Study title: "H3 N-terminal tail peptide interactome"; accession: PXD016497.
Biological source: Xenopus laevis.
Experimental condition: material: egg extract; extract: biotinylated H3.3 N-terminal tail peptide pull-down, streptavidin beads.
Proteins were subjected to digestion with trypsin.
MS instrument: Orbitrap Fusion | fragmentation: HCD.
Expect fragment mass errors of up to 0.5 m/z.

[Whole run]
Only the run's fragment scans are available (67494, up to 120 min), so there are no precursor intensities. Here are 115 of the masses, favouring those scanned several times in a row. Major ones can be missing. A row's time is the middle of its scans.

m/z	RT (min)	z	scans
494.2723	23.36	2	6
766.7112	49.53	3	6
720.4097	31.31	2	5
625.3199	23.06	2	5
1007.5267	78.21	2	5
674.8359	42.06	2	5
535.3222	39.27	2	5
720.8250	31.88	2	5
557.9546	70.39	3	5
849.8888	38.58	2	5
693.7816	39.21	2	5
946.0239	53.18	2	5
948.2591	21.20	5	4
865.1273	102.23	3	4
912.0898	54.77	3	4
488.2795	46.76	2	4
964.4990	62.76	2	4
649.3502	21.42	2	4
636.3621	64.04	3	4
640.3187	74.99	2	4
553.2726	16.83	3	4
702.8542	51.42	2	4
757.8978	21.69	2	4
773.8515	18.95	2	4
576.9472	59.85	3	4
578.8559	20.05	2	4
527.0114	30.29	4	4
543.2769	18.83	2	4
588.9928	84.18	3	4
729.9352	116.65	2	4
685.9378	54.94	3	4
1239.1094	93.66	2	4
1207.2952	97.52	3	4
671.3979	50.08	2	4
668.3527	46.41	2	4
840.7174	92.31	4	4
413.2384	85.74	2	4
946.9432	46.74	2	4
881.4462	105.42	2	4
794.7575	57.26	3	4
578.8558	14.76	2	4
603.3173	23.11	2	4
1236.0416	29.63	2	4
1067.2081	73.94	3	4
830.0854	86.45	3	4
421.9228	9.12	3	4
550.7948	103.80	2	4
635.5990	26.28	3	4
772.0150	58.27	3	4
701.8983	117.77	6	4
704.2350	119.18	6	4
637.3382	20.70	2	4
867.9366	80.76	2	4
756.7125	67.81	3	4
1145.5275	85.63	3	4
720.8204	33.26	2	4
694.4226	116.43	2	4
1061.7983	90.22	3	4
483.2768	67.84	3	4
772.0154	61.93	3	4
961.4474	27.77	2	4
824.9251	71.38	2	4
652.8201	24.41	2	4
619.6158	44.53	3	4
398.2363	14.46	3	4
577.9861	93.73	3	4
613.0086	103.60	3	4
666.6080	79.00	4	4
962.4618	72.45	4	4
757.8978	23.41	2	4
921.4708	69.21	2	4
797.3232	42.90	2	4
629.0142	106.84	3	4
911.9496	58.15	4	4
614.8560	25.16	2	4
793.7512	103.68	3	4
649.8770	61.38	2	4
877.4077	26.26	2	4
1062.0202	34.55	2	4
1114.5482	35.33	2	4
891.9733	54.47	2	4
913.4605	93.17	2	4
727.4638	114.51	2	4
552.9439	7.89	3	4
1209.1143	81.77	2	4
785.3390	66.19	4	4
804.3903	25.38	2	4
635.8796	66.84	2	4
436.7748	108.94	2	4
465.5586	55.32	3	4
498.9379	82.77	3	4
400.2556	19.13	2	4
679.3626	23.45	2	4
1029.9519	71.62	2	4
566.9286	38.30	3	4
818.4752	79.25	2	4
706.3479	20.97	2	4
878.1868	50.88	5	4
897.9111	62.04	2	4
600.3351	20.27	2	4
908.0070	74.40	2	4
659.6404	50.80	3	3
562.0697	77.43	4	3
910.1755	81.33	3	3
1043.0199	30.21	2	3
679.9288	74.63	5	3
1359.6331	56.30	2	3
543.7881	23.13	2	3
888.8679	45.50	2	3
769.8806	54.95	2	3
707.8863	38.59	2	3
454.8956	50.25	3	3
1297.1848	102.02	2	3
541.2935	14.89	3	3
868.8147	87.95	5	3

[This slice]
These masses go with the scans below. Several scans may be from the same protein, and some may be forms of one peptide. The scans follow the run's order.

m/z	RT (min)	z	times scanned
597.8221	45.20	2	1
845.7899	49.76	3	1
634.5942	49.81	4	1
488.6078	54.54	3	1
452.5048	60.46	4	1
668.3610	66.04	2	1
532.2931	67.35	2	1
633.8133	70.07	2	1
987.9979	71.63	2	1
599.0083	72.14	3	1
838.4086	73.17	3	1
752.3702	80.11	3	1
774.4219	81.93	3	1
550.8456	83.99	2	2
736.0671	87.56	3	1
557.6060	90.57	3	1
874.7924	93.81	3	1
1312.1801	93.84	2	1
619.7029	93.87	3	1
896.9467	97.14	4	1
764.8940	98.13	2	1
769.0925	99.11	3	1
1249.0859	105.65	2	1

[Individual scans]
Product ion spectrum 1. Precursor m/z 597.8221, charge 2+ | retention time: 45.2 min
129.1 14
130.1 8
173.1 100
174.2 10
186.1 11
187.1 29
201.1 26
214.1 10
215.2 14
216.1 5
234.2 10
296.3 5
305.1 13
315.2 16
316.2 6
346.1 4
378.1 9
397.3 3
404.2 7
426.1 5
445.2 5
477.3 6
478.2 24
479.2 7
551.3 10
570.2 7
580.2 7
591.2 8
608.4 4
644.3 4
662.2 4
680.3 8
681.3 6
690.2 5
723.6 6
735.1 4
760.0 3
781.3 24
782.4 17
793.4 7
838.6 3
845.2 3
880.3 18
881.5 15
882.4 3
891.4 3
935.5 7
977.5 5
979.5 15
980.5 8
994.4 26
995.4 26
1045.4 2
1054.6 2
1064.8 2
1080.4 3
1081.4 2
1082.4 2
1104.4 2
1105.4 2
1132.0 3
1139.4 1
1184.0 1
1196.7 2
Annotated peaks:
- 129.1: y1-18
- 173.1: a2
- 201.1: b2
- 234.2: y2
- 305.1: y3
- 315.2: b3
- 397.3: b4-17
- 404.2: y4
- 551.3: y5
- 644.3: b6
- 662.2: y6-18
- 680.3: y6
- 781.3: y7
- 880.3: y8
- 977.5: y9-17
- 994.4: y9
Best hit: TVNVTEFVASK
Est. probability: 0.99
Protein: Glycine--tRNA ligase (gars1.L, Q6DEA1)

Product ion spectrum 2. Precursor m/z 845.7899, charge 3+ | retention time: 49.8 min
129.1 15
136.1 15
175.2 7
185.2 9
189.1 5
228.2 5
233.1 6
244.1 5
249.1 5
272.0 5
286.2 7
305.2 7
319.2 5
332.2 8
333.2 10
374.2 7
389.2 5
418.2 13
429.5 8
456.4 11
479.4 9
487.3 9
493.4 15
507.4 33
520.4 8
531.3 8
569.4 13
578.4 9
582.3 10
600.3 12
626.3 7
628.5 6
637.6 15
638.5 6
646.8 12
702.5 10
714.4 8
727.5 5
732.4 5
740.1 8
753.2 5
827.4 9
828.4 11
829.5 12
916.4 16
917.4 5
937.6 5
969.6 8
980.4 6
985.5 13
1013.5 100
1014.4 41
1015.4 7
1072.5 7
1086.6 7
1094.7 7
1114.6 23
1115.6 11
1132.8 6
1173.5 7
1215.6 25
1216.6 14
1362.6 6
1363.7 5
Annotated peaks:
- 136.1: imm Y
- 175.2: y1
- 185.2: a2 or b3(2+)
- 244.1: y4(2+)
- 249.1: b4(2+)
- 286.2: y2-17
- 374.2: y3
- 487.3: y4
- 493.4: b8(2+)
- 507.4: y9(2+)
- 582.3: y5-18
- 600.3: y5
- 626.3: b5
- 702.5: b12-18(2+)
- 714.4: y6
- 732.4: y13(2+)
- 829.5: y7
- 916.4: y8
- 917.4: y8 iso1
- 985.5: b8
- 1013.5: y9
- 1014.4: y9 iso1
- 1114.6: y10
- 1115.6: y10 iso1
- 1173.5: b10
- 1215.6: y11
- 1216.6: y11 iso1
- 1362.6: y12
- 1363.7: y12 iso1
Best hit: VLRKEPYVSTFTTPSDNLLAQR
Est. probability: 0.99
Protein: Aurora kinase B-A (aurkb-a, Q6DE08)

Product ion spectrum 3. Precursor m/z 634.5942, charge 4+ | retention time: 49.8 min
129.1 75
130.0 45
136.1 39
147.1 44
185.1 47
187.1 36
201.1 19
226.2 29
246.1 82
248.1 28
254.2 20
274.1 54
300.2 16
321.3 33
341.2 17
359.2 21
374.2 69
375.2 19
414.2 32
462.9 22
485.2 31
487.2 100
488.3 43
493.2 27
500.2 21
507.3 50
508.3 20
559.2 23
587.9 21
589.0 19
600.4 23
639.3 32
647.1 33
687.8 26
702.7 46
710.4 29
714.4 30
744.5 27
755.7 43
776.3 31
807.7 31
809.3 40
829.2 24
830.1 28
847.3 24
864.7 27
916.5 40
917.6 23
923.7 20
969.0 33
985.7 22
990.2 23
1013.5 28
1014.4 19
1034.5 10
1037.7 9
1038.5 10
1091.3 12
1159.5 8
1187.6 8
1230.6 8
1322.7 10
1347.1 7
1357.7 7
Same neutral mass as scan 2, in a different charge state and at about the same time. The peaks in common include that scan's y3, y4, y5, y6, y7, y8, y9 and y9(2+).
Annotated peaks:
- 136.1: imm Y
- 185.1: a2 or b3(2+)
- 341.2: a3
- 374.2: y3
- 375.2: y3 iso1
- 487.2: y4
- 488.3: y4 iso1
- 493.2: b8(2+)
- 507.3: y9(2+)
- 600.4: y5
- 714.4: y6
- 776.3: y14(2+)
- 829.2: y7
- 916.5: y8
- 917.6: y8 iso1
- 969.0: b17(2+)
- 985.7: b8
- 1013.5: y9
- 1014.4: y9 iso1
Best hit: VLRKEPYVSTFTTPSDNLLAQR
Est. probability: 0.90
Protein: Aurora kinase B-A (aurkb-a, Q6DE08)

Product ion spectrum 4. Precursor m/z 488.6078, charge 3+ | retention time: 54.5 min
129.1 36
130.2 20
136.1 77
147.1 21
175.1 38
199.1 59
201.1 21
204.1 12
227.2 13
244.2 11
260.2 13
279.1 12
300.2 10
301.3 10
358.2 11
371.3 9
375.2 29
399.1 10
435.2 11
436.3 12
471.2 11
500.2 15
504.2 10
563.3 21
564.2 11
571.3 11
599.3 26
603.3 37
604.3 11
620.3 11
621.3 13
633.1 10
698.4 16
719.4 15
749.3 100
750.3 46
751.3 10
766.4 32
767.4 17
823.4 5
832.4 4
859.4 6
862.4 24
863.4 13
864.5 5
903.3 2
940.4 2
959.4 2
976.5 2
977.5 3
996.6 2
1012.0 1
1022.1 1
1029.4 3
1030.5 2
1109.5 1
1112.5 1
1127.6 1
Annotated peaks:
- 136.1: imm Y
- 175.1: y1
- 300.2: b5(2+)
- 358.2: y3-17
- 371.3: b3
- 375.2: y3
- 500.2: b4
- 571.3: a5
- 599.3: b5
- 603.3: y5
- 604.3: y5 iso1
- 698.4: b6
- 749.3: y6-17
- 750.3: y6-17 iso1
- 766.4: y6
- 767.4: y6 iso1
- 959.4: b8-17
- 976.5: b8
Best hit: KIEEVVYDLSIR
Est. probability: 0.98
Protein: Translin (tsn.L, Q9IAM5)

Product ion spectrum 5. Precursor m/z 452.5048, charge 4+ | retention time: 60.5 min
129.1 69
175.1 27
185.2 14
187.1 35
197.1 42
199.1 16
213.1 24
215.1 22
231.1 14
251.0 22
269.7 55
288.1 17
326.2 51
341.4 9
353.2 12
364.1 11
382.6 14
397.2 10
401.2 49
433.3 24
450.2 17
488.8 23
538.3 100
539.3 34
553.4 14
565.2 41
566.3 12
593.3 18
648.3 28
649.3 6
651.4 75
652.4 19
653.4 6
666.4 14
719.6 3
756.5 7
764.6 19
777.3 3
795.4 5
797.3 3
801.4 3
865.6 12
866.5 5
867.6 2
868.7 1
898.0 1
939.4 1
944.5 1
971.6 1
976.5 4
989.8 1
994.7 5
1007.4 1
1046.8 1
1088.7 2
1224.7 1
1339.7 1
Annotated peaks:
- 175.1: y1
- 215.1: a2
- 269.7: y4(2+)
- 288.1: y2
- 326.2: y5(2+)
- 353.2: b3-18
- 382.6: y6(2+)
- 401.2: y3
- 433.3: y7(2+)
- 450.2: b4-18
- 488.8: y8-18(2+)
- 538.3: y4
- 539.3: y4 iso1
- 553.4: y9-18(2+)
- 565.2: b5-18
- 651.4: y5
- 652.4: y5 iso1
- 666.4: b6-18
- 764.6: y6
- 795.4: b7-18
- 865.6: y7
- 866.5: y7 iso1
- 976.5: y8-18
- 994.7: y8
- 1224.7: y10
- 1339.7: y11
Best hit: EIKPDTEETIIHLLR
Est. probability: 0.99
Protein: Importin N-terminal domain-containing protein (XELAEV_18007012mg, A0A974I426)

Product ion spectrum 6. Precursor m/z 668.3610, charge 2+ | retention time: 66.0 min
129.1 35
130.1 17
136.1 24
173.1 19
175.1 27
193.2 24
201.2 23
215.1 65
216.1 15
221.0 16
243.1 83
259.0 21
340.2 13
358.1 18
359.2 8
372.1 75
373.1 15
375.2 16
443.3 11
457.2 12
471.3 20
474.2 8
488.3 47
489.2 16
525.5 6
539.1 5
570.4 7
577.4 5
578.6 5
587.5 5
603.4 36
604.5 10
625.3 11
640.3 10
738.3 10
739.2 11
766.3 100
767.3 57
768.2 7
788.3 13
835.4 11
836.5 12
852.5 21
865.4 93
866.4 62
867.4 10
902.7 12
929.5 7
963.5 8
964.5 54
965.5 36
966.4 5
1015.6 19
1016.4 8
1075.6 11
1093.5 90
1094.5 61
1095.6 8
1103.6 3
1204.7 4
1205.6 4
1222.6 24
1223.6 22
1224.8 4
Against scan 4, the neutral mass is about 128.09 Da lighter. The peaks in common include that scan's y1, y3, y5 and y6. Moved by the same mass: that scan's b3 to 243.1 (b2 here), b4 to 372.1 (b3 here), b6 to 570.4 (b5 here).
Annotated peaks:
- 136.1: imm Y
- 175.1: y1
- 215.1: a2
- 243.1: b2
- 358.1: y3-17
- 372.1: b3
- 373.1: b3 iso1
- 375.2: y3
- 443.3: a4
- 471.3: b4 or y4-17
- 488.3: y4
- 489.2: y4 iso1
- 570.4: b5
- 603.4: y5
- 604.5: y5 iso1
- 766.3: y6
- 767.3: y6 iso1
- 865.4: y7
- 866.4: y7 iso1
- 964.5: y8
- 965.5: y8 iso1
- 1075.6: y9-18
- 1093.5: y9
- 1094.5: y9 iso1
- 1204.7: y10-18
- 1205.6: y10-17
- 1222.6: y10
- 1223.6: y10 iso1
Best hit: IEEVVYDLSIR
Est. probability: 0.99
Protein: Translin (tsn.L, Q9IAM5)

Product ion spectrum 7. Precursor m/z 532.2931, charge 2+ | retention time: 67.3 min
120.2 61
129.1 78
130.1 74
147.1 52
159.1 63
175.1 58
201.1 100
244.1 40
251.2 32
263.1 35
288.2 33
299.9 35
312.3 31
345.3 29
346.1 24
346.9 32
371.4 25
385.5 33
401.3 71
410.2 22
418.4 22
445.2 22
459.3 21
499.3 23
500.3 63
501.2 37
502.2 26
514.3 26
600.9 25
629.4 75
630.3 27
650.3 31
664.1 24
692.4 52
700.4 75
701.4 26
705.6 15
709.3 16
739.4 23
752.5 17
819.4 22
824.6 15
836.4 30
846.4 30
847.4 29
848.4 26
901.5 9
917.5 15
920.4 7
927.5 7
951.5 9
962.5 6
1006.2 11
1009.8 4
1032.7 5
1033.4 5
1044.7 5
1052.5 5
Annotated peaks:
- 120.2: imm F
- 175.1: y1
- 288.2: y2
- 401.3: y3
- 500.3: y4
- 629.4: y5
- 630.3: y5 iso1
- 700.4: y6
- 701.4: y6 iso1
- 847.4: y7
- 917.5: y8-17
Best hit: ESFAEVLLR
Est. probability: 0.99
Protein: Neuroblastoma-amplified sequence isoform X1 (nbas.L, A0A8J1KRV6)

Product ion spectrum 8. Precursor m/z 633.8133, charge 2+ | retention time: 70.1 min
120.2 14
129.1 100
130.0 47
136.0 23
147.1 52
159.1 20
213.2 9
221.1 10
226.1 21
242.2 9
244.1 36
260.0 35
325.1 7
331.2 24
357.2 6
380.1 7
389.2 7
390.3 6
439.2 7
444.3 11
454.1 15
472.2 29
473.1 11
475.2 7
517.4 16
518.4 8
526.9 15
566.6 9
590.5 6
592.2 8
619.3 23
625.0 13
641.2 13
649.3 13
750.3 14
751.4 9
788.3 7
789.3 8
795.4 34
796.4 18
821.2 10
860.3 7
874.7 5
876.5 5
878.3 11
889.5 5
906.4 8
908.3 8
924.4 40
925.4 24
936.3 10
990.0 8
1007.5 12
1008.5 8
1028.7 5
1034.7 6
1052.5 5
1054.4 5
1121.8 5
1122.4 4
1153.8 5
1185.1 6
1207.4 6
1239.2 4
Annotated peaks:
- 120.2: imm F
- 129.1: y1-18
- 147.1: y1
- 159.1: imm W
- 242.2: y2-18
- 260.0: y2
- 325.1: b3-18
- 331.2: y3
- 444.3: a4
- 454.1: b4-18
- 472.2: b4
- 473.1: b4 iso1
- 517.4: y4
- 526.9: y8(2+)
- 619.3: b5
- 625.0: p-18(2+)
- 750.3: b6
- 751.4: b6 iso1
- 795.4: y6
- 796.4: y6 iso1
- 906.4: y7-18
- 908.3: a7
- 924.4: y7
- 925.4: y7 iso1
- 936.3: b7
- 1007.5: b8
- 1008.5: b8 iso1
- 1034.7: y8-18
- 1052.5: y8
Best hit: (ac)-GDKEFMWALK
Est. probability: 0.99
Protein: Myotrophin (mtpn, Q7T0Q1)

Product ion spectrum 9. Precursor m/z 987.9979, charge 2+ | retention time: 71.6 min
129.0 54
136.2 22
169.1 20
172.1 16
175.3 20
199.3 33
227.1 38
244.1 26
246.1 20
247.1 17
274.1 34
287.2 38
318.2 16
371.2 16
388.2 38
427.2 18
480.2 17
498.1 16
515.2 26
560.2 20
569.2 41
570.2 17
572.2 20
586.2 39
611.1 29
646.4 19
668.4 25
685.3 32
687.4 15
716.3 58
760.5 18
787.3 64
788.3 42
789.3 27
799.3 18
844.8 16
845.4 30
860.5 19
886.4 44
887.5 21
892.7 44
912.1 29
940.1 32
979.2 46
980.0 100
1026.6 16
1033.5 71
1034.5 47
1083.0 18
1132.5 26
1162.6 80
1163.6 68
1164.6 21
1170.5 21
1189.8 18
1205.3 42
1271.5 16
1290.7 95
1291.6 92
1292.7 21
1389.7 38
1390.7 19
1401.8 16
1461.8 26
Annotated peaks:
- 172.1: b2
- 175.3: y1
- 287.2: b3
- 371.2: y3-17
- 388.2: y3
- 498.1: b5-17
- 515.2: b5
- 569.2: b6-17
- 570.2: b6-17 iso1
- 586.2: b6
- 668.4: b7-17
- 685.3: b7
- 687.4: b14(2+)
- 716.3: y7
- 787.3: y8
- 788.3: y8 iso1
- 845.4: y16(2+)
- 886.4: y9
- 887.5: y9 iso1
- 979.2: p-18(2+)
- 1033.5: y10
- 1034.5: y10 iso1
- 1162.6: y11
- 1163.6: y11 iso1
- 1170.5: b11-18
- 1290.7: y12
- 1291.6: y12 iso1
- 1389.7: y13
- 1390.7: y13 iso1
Best hit: NGDLDAVKEFVAGGVDVNR
Est. probability: 0.99
Protein: Myotrophin (mtpn, Q7T0Q1)

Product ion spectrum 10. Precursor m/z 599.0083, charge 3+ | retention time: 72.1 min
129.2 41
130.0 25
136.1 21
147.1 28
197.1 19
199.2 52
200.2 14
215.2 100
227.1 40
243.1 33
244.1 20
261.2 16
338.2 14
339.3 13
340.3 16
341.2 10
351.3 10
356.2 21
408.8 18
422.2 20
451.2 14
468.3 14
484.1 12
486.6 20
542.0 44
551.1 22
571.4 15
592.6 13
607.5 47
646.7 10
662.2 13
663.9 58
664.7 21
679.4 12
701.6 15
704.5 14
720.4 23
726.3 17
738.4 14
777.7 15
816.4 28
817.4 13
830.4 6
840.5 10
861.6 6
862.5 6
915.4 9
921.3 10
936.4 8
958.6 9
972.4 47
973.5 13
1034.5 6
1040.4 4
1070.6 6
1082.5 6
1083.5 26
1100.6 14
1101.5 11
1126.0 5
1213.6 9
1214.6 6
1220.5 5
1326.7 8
Annotated peaks:
- 129.2: y1-18
- 147.1: y1
- 215.2: a2
- 243.1: b2
- 338.2: b3-18
- 340.3: y6(2+)
- 351.3: y3
- 356.2: b3
- 408.8: y7(2+)
- 422.2: y4
- 451.2: b4-18
- 486.6: y9(2+)
- 542.0: y10-18(2+)
- 551.1: y5 or y10(2+)
- 607.5: y11(2+)
- 663.9: y12(2+)
- 679.4: y6
- 720.4: y13(2+)
- 816.4: y7
- 817.4: y7 iso1
- 915.4: y8
- 972.4: y9
- 973.5: y9 iso1
- 1082.5: y10-18
- 1083.5: y10-17
- 1100.6: y10
- 1101.5: y10 iso1
- 1213.6: y11
- 1214.6: y11 iso1
- 1326.7: y12
Best hit: EILILLQGVHQEAGFK
Est. probability: 0.99
Protein: Translin (tsn.L, Q9IAM5)

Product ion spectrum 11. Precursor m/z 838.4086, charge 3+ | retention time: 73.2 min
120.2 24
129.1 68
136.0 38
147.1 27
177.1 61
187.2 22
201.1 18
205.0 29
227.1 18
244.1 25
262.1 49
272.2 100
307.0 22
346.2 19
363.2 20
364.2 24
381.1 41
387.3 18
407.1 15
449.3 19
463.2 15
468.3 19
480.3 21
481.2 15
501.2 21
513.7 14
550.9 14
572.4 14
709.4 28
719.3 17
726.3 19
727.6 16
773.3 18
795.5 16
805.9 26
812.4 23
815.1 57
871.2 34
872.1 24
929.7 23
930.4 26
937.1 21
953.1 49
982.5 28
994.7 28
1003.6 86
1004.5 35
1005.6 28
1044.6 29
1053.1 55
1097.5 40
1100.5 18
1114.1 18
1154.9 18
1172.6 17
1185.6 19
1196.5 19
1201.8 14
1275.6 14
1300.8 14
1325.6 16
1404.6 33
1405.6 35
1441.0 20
Annotated peaks:
- 120.2: imm F
- 129.1: y1-18
- 136.0: imm Y
- 147.1: y1
- 177.1: a2
- 187.2: b2-18
- 205.0: b2
- 244.1: b3-18
- 262.1: b3
- 363.2: y3-18
- 364.2: y3-17
- 381.1: y3
- 480.3: a5
- 709.4: y6
- 805.9: y15-18(2+)
- 815.1: y15(2+)
- 871.2: y16(2+)
- 953.1: y17(2+)
- 982.5: y9
- 994.7: y18-18(2+)
- 1003.6: y18(2+)
- 1053.1: y19(2+)
- 1097.5: y10
- 1154.9: y21(2+)
- 1196.5: y11
- 1325.6: y12
Best hit: GFGFVTYLSTDEVDAAMTARPHK
Est. probability: 0.99
Protein: Heterogeneous nuclear ribonucleoproteins A1 homolog (hnrnpa1, P17130)

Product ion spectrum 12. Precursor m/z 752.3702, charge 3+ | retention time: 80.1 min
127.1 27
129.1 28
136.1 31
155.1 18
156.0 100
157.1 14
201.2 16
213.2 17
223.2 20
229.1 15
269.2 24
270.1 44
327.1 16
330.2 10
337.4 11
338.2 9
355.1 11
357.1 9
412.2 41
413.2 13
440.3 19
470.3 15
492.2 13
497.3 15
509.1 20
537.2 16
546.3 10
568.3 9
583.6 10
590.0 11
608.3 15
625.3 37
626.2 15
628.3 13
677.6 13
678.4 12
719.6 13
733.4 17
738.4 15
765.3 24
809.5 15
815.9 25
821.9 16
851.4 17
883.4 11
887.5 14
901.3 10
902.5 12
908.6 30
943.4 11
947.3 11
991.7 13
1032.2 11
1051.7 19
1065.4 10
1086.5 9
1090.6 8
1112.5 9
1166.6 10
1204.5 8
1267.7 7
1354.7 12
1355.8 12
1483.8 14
Annotated peaks:
- 127.1: a2
- 155.1: b2
- 156.0: y1
- 269.2: y2
- 270.1: b3
- 327.1: b4
- 412.2: a5
- 440.3: b5
- 497.3: y4
- 608.3: b7-17 or y5-17
- 625.3: b7 or y5
- 733.4: y13-18(2+) or y20(3+)
- 738.4: y6
- 809.5: y7
- 815.9: y14(2+) or b16(2+)
- 851.4: y15(2+)
- 883.4: b9-18
- 908.6: y16(2+)
- 1051.7: y9
- 1090.6: y20-18(2+)
- 1166.6: y10
- 1204.5: b12
- 1267.7: y11
- 1354.7: y12
- 1355.8: y12 iso1
- 1483.8: y13
Best hit: GPDGLNAFESTDNQAIKDLLH
Est. probability: 0.99
Protein: Myotrophin (mtpn, Q7T0Q1)

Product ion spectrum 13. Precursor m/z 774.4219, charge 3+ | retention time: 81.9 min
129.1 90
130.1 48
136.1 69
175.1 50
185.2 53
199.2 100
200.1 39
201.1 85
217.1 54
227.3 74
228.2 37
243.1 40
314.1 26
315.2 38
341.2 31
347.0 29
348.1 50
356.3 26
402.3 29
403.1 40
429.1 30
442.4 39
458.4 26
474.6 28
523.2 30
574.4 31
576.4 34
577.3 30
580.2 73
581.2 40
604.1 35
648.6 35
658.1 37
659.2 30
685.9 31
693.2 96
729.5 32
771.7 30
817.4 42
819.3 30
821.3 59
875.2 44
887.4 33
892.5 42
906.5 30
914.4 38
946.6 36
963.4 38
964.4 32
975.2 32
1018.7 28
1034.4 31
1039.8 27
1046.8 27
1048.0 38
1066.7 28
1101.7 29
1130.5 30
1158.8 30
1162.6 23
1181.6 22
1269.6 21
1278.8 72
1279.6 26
Annotated peaks:
- 175.1: y1
- 199.2: a2
- 227.3: b2
- 356.3: b3
- 523.2: y4
- 580.2: y5
- 693.2: y6
- 821.3: y7
- 892.5: y8
- 963.4: y9
- 1034.4: y10
- 1048.0: y19(2+)
- 1181.6: y11
- 1269.6: b11-18
- 1278.8: y12
- 1279.6: y12 iso1
Best hit: LLEFNQGKLPFAAAQIGNSFR
Est. probability: 0.99
Protein: Glycine--tRNA ligase (gars1.L, Q6DEA1)

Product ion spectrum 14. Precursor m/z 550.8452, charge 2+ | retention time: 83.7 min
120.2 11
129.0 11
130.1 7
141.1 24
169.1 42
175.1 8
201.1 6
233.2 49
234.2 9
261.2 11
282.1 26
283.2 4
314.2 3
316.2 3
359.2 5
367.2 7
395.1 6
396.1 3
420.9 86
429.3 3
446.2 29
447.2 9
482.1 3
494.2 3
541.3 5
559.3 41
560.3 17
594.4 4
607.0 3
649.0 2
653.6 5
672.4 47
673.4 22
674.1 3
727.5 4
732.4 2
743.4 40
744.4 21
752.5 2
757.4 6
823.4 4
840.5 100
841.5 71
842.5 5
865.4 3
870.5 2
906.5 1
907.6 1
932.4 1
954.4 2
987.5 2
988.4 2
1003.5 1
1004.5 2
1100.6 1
Annotated peaks:
- 120.2: imm F
- 175.1: y1
- 233.2: a2
- 261.2: b2
- 359.2: y3
- 420.9: y8(2+)
- 446.2: y4
- 447.2: y4 iso1
- 494.2: y9(2+)
- 541.3: y5-18
- 559.3: y5
- 560.3: y5 iso1
- 672.4: y6
- 673.4: y6 iso1
- 743.4: y7
- 744.4: y7 iso1
- 823.4: y8-17
- 840.5: y8
- 987.5: y9
- 988.4: y9 iso1
Best hit: IFPALLSLAR
Est. probability: 0.99
Protein: Importin N-terminal domain-containing protein (XELAEV_18007012mg, A0A974I426)

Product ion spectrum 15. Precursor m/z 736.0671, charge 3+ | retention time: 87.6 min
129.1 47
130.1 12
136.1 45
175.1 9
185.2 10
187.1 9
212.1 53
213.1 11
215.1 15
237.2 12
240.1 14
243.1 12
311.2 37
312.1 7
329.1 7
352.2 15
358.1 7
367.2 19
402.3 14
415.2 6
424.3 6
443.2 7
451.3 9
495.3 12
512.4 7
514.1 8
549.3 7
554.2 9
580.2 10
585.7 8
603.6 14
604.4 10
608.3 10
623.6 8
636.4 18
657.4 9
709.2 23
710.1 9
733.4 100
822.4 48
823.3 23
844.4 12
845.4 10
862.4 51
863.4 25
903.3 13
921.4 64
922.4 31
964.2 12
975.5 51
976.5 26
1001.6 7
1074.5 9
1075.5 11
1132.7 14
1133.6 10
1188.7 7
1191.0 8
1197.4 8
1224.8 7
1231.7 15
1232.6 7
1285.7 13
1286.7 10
Annotated peaks:
- 175.1: y1
- 187.1: a2
- 215.1: b2
- 352.2: b3
- 367.2: y7(2+)
- 402.3: y4
- 451.3: b4
- 549.3: y5
- 580.2: b5
- 585.7: y11-18(2+)
- 636.4: y6
- 709.2: b6
- 710.1: b6 iso1
- 733.4: y7
- 822.4: b7
- 823.3: b7 iso1
- 844.4: y8-18
- 862.4: y8
- 863.4: y8 iso1
- 921.4: b8
- 922.4: b8 iso1
- 975.5: y9
- 976.5: y9 iso1
- 1074.5: y10
- 1132.7: b10
- 1133.6: b10 iso1
- 1188.7: y11
- 1231.7: b11
- 1232.6: b11 iso1
- 1285.7: y12
- 1286.7: y12 iso1
Best hit: TIHVEEIVPNVIEPSFGLGR
Est. probability: 0.99
Protein: Glycine--tRNA ligase (gars1.L, Q6DEA1)

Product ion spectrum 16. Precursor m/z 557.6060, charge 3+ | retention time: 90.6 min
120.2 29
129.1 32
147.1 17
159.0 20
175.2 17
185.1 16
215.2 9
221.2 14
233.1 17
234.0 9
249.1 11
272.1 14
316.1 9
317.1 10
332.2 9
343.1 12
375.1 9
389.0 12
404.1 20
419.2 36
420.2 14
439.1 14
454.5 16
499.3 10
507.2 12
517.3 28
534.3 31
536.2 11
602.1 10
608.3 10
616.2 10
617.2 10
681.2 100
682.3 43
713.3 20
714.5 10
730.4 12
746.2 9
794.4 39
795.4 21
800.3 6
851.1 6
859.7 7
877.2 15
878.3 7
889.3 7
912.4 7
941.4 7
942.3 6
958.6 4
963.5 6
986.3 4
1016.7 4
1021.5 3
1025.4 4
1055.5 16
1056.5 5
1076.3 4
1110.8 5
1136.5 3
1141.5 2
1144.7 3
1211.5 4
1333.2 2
Annotated peaks:
- 120.2: imm F
- 129.1: y1-18
- 147.1: y1
- 175.2: b2
- 272.1: b3-17
- 332.2: y3
- 404.1: b4
- 419.2: y4
- 420.2: y4 iso1
- 439.1: b8(2+)
- 499.3: b5-18
- 517.3: b5
- 534.3: y5
- 616.2: b6
- 681.2: y6
- 682.3: y6 iso1
- 713.3: b7-17
- 730.4: b7
- 794.4: y7
- 795.4: y7 iso1
- 941.4: y8
- 1055.5: y9
- 1056.5: y9 iso1
Best hit: SSNDLVNFLFDSGQK
Est. probability: 0.99
Protein: Clathrin interactor 1 S homeolog (clint1.S, Q63ZU4)

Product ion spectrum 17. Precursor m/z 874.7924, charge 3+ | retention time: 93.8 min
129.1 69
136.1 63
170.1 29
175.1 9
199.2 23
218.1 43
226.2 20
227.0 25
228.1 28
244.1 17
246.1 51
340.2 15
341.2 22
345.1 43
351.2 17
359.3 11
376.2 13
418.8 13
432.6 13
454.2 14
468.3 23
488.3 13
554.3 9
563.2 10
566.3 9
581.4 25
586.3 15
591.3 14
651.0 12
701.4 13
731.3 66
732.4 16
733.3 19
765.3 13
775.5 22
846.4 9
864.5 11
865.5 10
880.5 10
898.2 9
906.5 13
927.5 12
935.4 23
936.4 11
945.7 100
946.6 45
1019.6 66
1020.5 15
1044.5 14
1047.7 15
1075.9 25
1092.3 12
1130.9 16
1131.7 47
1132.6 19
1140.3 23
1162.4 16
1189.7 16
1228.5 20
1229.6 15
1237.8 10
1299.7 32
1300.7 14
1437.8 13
Annotated peaks:
- 129.1: y1-18
- 218.1: y2
- 228.1: b2-18
- 246.1: b2
- 345.1: b3
- 376.2: y4
- 488.3: y5-17
- 586.3: b5
- 731.3: y7
- 732.4: y7 iso1
- 733.3: b6 or b13(2+)
- 775.5: y15(2+)
- 927.5: y9-18
- 945.7: y18(2+)
- 1044.5: y10
- 1075.9: y20(2+)
- 1228.5: y12
- 1229.6: y12 iso1
- 1299.7: y13
- 1300.7: y13 iso1
Best hit: NMVQLFPQDLHAALVTLPEEASAK
Est. probability: 0.99
Protein: Importin N-terminal domain-containing protein (XELAEV_18007012mg, A0A974I426)

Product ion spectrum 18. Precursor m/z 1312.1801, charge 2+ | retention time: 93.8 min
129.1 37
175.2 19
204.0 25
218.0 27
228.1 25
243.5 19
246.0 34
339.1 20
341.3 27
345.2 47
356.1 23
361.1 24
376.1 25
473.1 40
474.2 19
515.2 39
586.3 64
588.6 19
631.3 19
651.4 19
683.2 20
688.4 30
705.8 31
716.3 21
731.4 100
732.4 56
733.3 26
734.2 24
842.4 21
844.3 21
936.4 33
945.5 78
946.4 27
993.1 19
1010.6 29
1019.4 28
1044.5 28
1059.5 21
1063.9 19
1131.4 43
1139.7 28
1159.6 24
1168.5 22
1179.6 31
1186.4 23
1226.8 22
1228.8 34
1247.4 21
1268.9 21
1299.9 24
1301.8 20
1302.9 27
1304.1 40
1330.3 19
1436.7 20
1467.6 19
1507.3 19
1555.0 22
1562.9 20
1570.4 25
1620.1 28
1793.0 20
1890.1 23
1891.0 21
Annotated peaks:
- 129.1: y1-18
- 218.0: a2 or y2
- 228.1: b2-18
- 246.0: b2
- 345.2: b3
- 376.1: y4
- 473.1: b4
- 586.3: b5
- 716.3: b6-17
- 731.4: y7
- 732.4: y7 iso1
- 733.3: b6
- 844.3: y8
- 945.5: y9
- 946.4: y9 iso1
- 1044.5: y10
- 1059.5: b19(2+)
- 1139.7: y21(2+)
- 1159.6: b21(2+)
- 1168.5: b10-18
- 1228.8: y12
- 1299.9: y13
- 1302.9: p-18(2+)
- 1436.7: y14
- 1793.0: y17
- 1890.1: y18
- 1891.0: y18 iso1
Best hit: NMVQLFPQDLHAALVTLPEEASAK as its M+1 isotope
Est. probability: 0.98
Protein: Importin N-terminal domain-containing protein (XELAEV_18007012mg, A0A974I426)

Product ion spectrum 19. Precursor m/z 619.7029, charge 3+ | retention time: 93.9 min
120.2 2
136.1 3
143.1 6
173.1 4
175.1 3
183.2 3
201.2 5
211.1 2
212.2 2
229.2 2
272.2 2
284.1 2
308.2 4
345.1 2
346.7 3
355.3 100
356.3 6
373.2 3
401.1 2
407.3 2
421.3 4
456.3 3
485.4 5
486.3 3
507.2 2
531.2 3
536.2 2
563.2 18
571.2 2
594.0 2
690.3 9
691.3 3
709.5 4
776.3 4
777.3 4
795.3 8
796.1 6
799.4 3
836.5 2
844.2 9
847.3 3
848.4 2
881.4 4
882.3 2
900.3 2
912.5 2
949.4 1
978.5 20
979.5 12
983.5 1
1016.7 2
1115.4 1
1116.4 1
Annotated peaks:
- 143.1: a2
- 175.1: y1
- 355.3: y6(2+)
- 456.3: y4
- 563.2: y15(3+)
- 690.3: y12(2+)
- 709.5: y6
- 795.3: y14(2+)
- 844.2: y15(2+)
Best hit: GIPPLISLLEDPRAPIR
Est. probability: 0.90
Protein: Catenin delta-1 (ctnnd1, Q8AXM9)

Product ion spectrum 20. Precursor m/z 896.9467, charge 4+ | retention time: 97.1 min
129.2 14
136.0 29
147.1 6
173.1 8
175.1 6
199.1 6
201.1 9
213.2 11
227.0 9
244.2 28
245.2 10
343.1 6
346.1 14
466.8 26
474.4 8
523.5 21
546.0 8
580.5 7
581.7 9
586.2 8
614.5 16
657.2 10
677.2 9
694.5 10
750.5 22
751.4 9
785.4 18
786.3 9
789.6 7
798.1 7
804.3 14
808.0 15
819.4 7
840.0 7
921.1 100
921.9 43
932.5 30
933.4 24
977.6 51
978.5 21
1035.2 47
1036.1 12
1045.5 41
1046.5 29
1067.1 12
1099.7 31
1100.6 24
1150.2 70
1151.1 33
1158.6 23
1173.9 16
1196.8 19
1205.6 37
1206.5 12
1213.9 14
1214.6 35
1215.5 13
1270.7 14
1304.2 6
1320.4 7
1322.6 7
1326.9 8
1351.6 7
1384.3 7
Annotated peaks:
- 173.1: b3(2+)
- 175.1: y1
- 346.1: y3-17
- 466.8: b8(2+)
- 523.5: b9(2+)
- 614.5: y15(3+)
- 694.5: b12(2+)
- 750.5: y12(2+)
- 785.4: b7
- 786.3: b7 iso1
- 808.0: y13(2+)
- 921.1: y15(2+)
- 932.5: b8
- 977.6: y16(2+)
- 1035.2: y17(2+)
- 1045.5: b9
- 1046.5: b9 iso1
- 1099.7: y18(2+)
- 1150.2: y19(2+)
- 1158.6: b10
- 1213.9: y20(2+) or b21-18(2+)
- 1270.7: y10 or y21(2+)
Best hit: TSRPETIFLLQTEDLPEDTQERFNTLFGMR
Est. probability: 0.99
Protein: Sister chromatid cohesion protein DCC1 (dscc1, Q6GMB0)

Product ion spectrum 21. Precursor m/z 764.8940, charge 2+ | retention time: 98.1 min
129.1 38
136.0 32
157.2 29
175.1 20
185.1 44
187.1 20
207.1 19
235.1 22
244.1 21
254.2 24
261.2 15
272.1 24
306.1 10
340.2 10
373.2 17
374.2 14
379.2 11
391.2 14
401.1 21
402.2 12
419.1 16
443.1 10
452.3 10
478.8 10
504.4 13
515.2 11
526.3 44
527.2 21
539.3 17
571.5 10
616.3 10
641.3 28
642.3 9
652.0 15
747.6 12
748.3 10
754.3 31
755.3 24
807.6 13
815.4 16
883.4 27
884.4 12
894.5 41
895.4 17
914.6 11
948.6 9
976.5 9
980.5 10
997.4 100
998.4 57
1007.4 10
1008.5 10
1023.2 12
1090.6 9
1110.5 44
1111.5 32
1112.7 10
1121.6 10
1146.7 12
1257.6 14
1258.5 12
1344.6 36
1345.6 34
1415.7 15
Annotated peaks:
- 157.2: a2
- 175.1: y1
- 185.1: b2
- 244.1: a3
- 254.2: b3-18
- 272.1: b3
- 379.2: y3
- 391.2: a4
- 401.1: b4-18
- 419.1: b4
- 526.3: y4
- 527.2: y4 iso1
- 641.3: y5
- 642.3: y5 iso1
- 754.3: y6
- 883.4: y7
- 884.4: y7 iso1
- 997.4: y8
- 998.4: y8 iso1
- 1110.5: y9
- 1111.5: y9 iso1
- 1257.6: y10
- 1258.5: y10 iso1
- 1344.6: y11
- 1345.6: y11 iso1
- 1415.7: y12
Best hit: IASFINELDFGFR
Est. probability: 0.99
Protein: Translin (tsn.L, Q9IAM5)

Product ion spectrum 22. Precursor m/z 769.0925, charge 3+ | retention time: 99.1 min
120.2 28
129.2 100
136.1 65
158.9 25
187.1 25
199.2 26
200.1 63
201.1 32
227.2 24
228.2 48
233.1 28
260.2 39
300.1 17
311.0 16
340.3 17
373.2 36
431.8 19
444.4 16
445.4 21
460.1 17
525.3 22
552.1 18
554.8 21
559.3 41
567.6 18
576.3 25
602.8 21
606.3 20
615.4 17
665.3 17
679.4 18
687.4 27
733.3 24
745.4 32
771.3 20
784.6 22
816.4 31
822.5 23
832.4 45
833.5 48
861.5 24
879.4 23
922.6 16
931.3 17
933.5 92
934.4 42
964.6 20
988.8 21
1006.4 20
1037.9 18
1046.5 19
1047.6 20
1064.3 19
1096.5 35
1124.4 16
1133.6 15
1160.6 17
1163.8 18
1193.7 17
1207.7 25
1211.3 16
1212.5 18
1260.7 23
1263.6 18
Annotated peaks:
- 136.1: imm Y
- 187.1: y3(2+)
- 199.2: a2
- 227.2: b2
- 260.2: y2
- 373.2: y3
- 559.3: y5
- 665.3: b7
- 687.4: b13(2+)
- 745.4: y6
- 832.4: y7
- 861.5: b9-18 or y15-18(2+)
- 879.4: b9
- 933.5: y8
- 934.4: y8 iso1
- 1046.5: y9
- 1096.5: y20(2+)
- 1160.6: y10
- 1263.6: y11
Best hit: LLKPGGVLTYCNLTSWGELLK
Est. probability: 0.99
Protein: Guanidinoacetate N-methyltransferase B (gamt-b, Q5HZ68) (or a close relative)

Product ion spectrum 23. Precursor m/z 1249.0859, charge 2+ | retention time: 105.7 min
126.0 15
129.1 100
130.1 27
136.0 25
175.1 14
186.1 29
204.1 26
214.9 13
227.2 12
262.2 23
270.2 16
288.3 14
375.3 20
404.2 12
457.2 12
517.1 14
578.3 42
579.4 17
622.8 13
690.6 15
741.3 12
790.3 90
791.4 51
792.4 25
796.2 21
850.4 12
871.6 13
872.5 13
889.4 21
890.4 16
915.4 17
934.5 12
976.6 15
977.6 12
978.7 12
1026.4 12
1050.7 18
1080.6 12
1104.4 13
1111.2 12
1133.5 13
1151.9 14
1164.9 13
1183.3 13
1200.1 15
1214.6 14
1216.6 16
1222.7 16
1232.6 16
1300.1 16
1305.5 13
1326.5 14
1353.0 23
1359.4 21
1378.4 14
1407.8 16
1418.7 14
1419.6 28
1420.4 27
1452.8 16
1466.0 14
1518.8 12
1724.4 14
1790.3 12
Annotated peaks:
- 175.1: y1
- 262.2: b2
- 375.3: b3
- 578.3: y5
- 579.4: y5 iso1
- 790.3: y7
- 791.4: y7 iso1
- 850.4: b7
- 872.5: y8-17
- 889.4: y8
- 1104.4: y10
- 1214.6: y11-18
- 1232.6: y11
- 1418.7: y12
Best hit: FNLAEFQEVWQQSVPDGMNTR as its M+1 isotope
Est. probability: 0.99
Protein: Sister chromatid cohesion protein DCC1 (dscc1, Q6GMB0)

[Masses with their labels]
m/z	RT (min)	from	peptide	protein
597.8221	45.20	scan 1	TVNVTEFVASK	gars1.L
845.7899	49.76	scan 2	VLRKEPYVSTFTTPSDNLLAQR	aurkb-a
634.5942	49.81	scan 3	VLRKEPYVSTFTTPSDNLLAQR	aurkb-a
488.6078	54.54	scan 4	KIEEVVYDLSIR	tsn.L
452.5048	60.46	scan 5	EIKPDTEETIIHLLR	Importin N-terminal domain-containing protein (A0A974I426)
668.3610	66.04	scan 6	IEEVVYDLSIR	tsn.L
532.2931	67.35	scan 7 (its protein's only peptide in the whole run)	ESFAEVLLR	nbas.L (rests on one peptide)
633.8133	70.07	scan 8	(ac)-GDKEFMWALK	mtpn
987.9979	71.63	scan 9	NGDLDAVKEFVAGGVDVNR	mtpn
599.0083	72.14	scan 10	EILILLQGVHQEAGFK	tsn.L
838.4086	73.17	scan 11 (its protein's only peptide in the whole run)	GFGFVTYLSTDEVDAAMTARPHK	hnrnpa1 (rests on one peptide)
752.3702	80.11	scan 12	GPDGLNAFESTDNQAIKDLLH	mtpn
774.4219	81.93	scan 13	LLEFNQGKLPFAAAQIGNSFR	gars1.L
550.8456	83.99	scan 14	IFPALLSLAR	Importin N-terminal domain-containing protein (A0A974I426)
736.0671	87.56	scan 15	TIHVEEIVPNVIEPSFGLGR	gars1.L
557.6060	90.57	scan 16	SSNDLVNFLFDSGQK	clint1.S
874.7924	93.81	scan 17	NMVQLFPQDLHAALVTLPEEASAK	Importin N-terminal domain-containing protein (A0A974I426)
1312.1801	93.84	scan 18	NMVQLFPQDLHAALVTLPEEASAK as its M+1 isotope	Importin N-terminal domain-containing protein (A0A974I426)
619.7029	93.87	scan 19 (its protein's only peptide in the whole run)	GIPPLISLLEDPRAPIR	ctnnd1 (rests on one peptide)
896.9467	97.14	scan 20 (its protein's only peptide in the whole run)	TSRPETIFLLQTEDLPEDTQERFNTLFGMR	dscc1 (rests on one peptide)
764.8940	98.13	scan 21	IASFINELDFGFR	tsn.L
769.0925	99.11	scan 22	LLKPGGVLTYCNLTSWGELLK	gamt-b (or a close relative)
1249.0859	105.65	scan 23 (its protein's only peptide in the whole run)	FNLAEFQEVWQQSVPDGMNTR as its M+1 isotope	dscc1 (rests on one peptide)

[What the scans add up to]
- Scans 1, 13 and 15: 3 peptides of Glycine--tRNA ligase (gars1.L, Q6DEA1). These scans cover residues 319-339, 499-509 and 572-591 of its 747 residues.
- Scans 4, 6, 10 and 21: 4 peptides of Translin (tsn.L, Q9IAM5). These scans cover residues 37-52, 170-182 and 204-215 of its 228 residues.
- Scans 5, 14, 17 and 18: 3 peptides of Importin N-terminal domain-containing protein (XELAEV_18007012mg, A0A974I426). These scans cover residues 895-904 and 1030-1068 of its 1076 residues.
- Scans 8, 9 and 12: 3 peptides of Myotrophin (mtpn, Q7T0Q1). These scans cover residues 2-30 and 98-118 of its 118 residues.
- Scans 20 and 23: 2 peptides of Sister chromatid cohesion protein DCC1 (dscc1, Q6GMB0). These scans cover residues 280-300 and 313-342 of its 390 residues.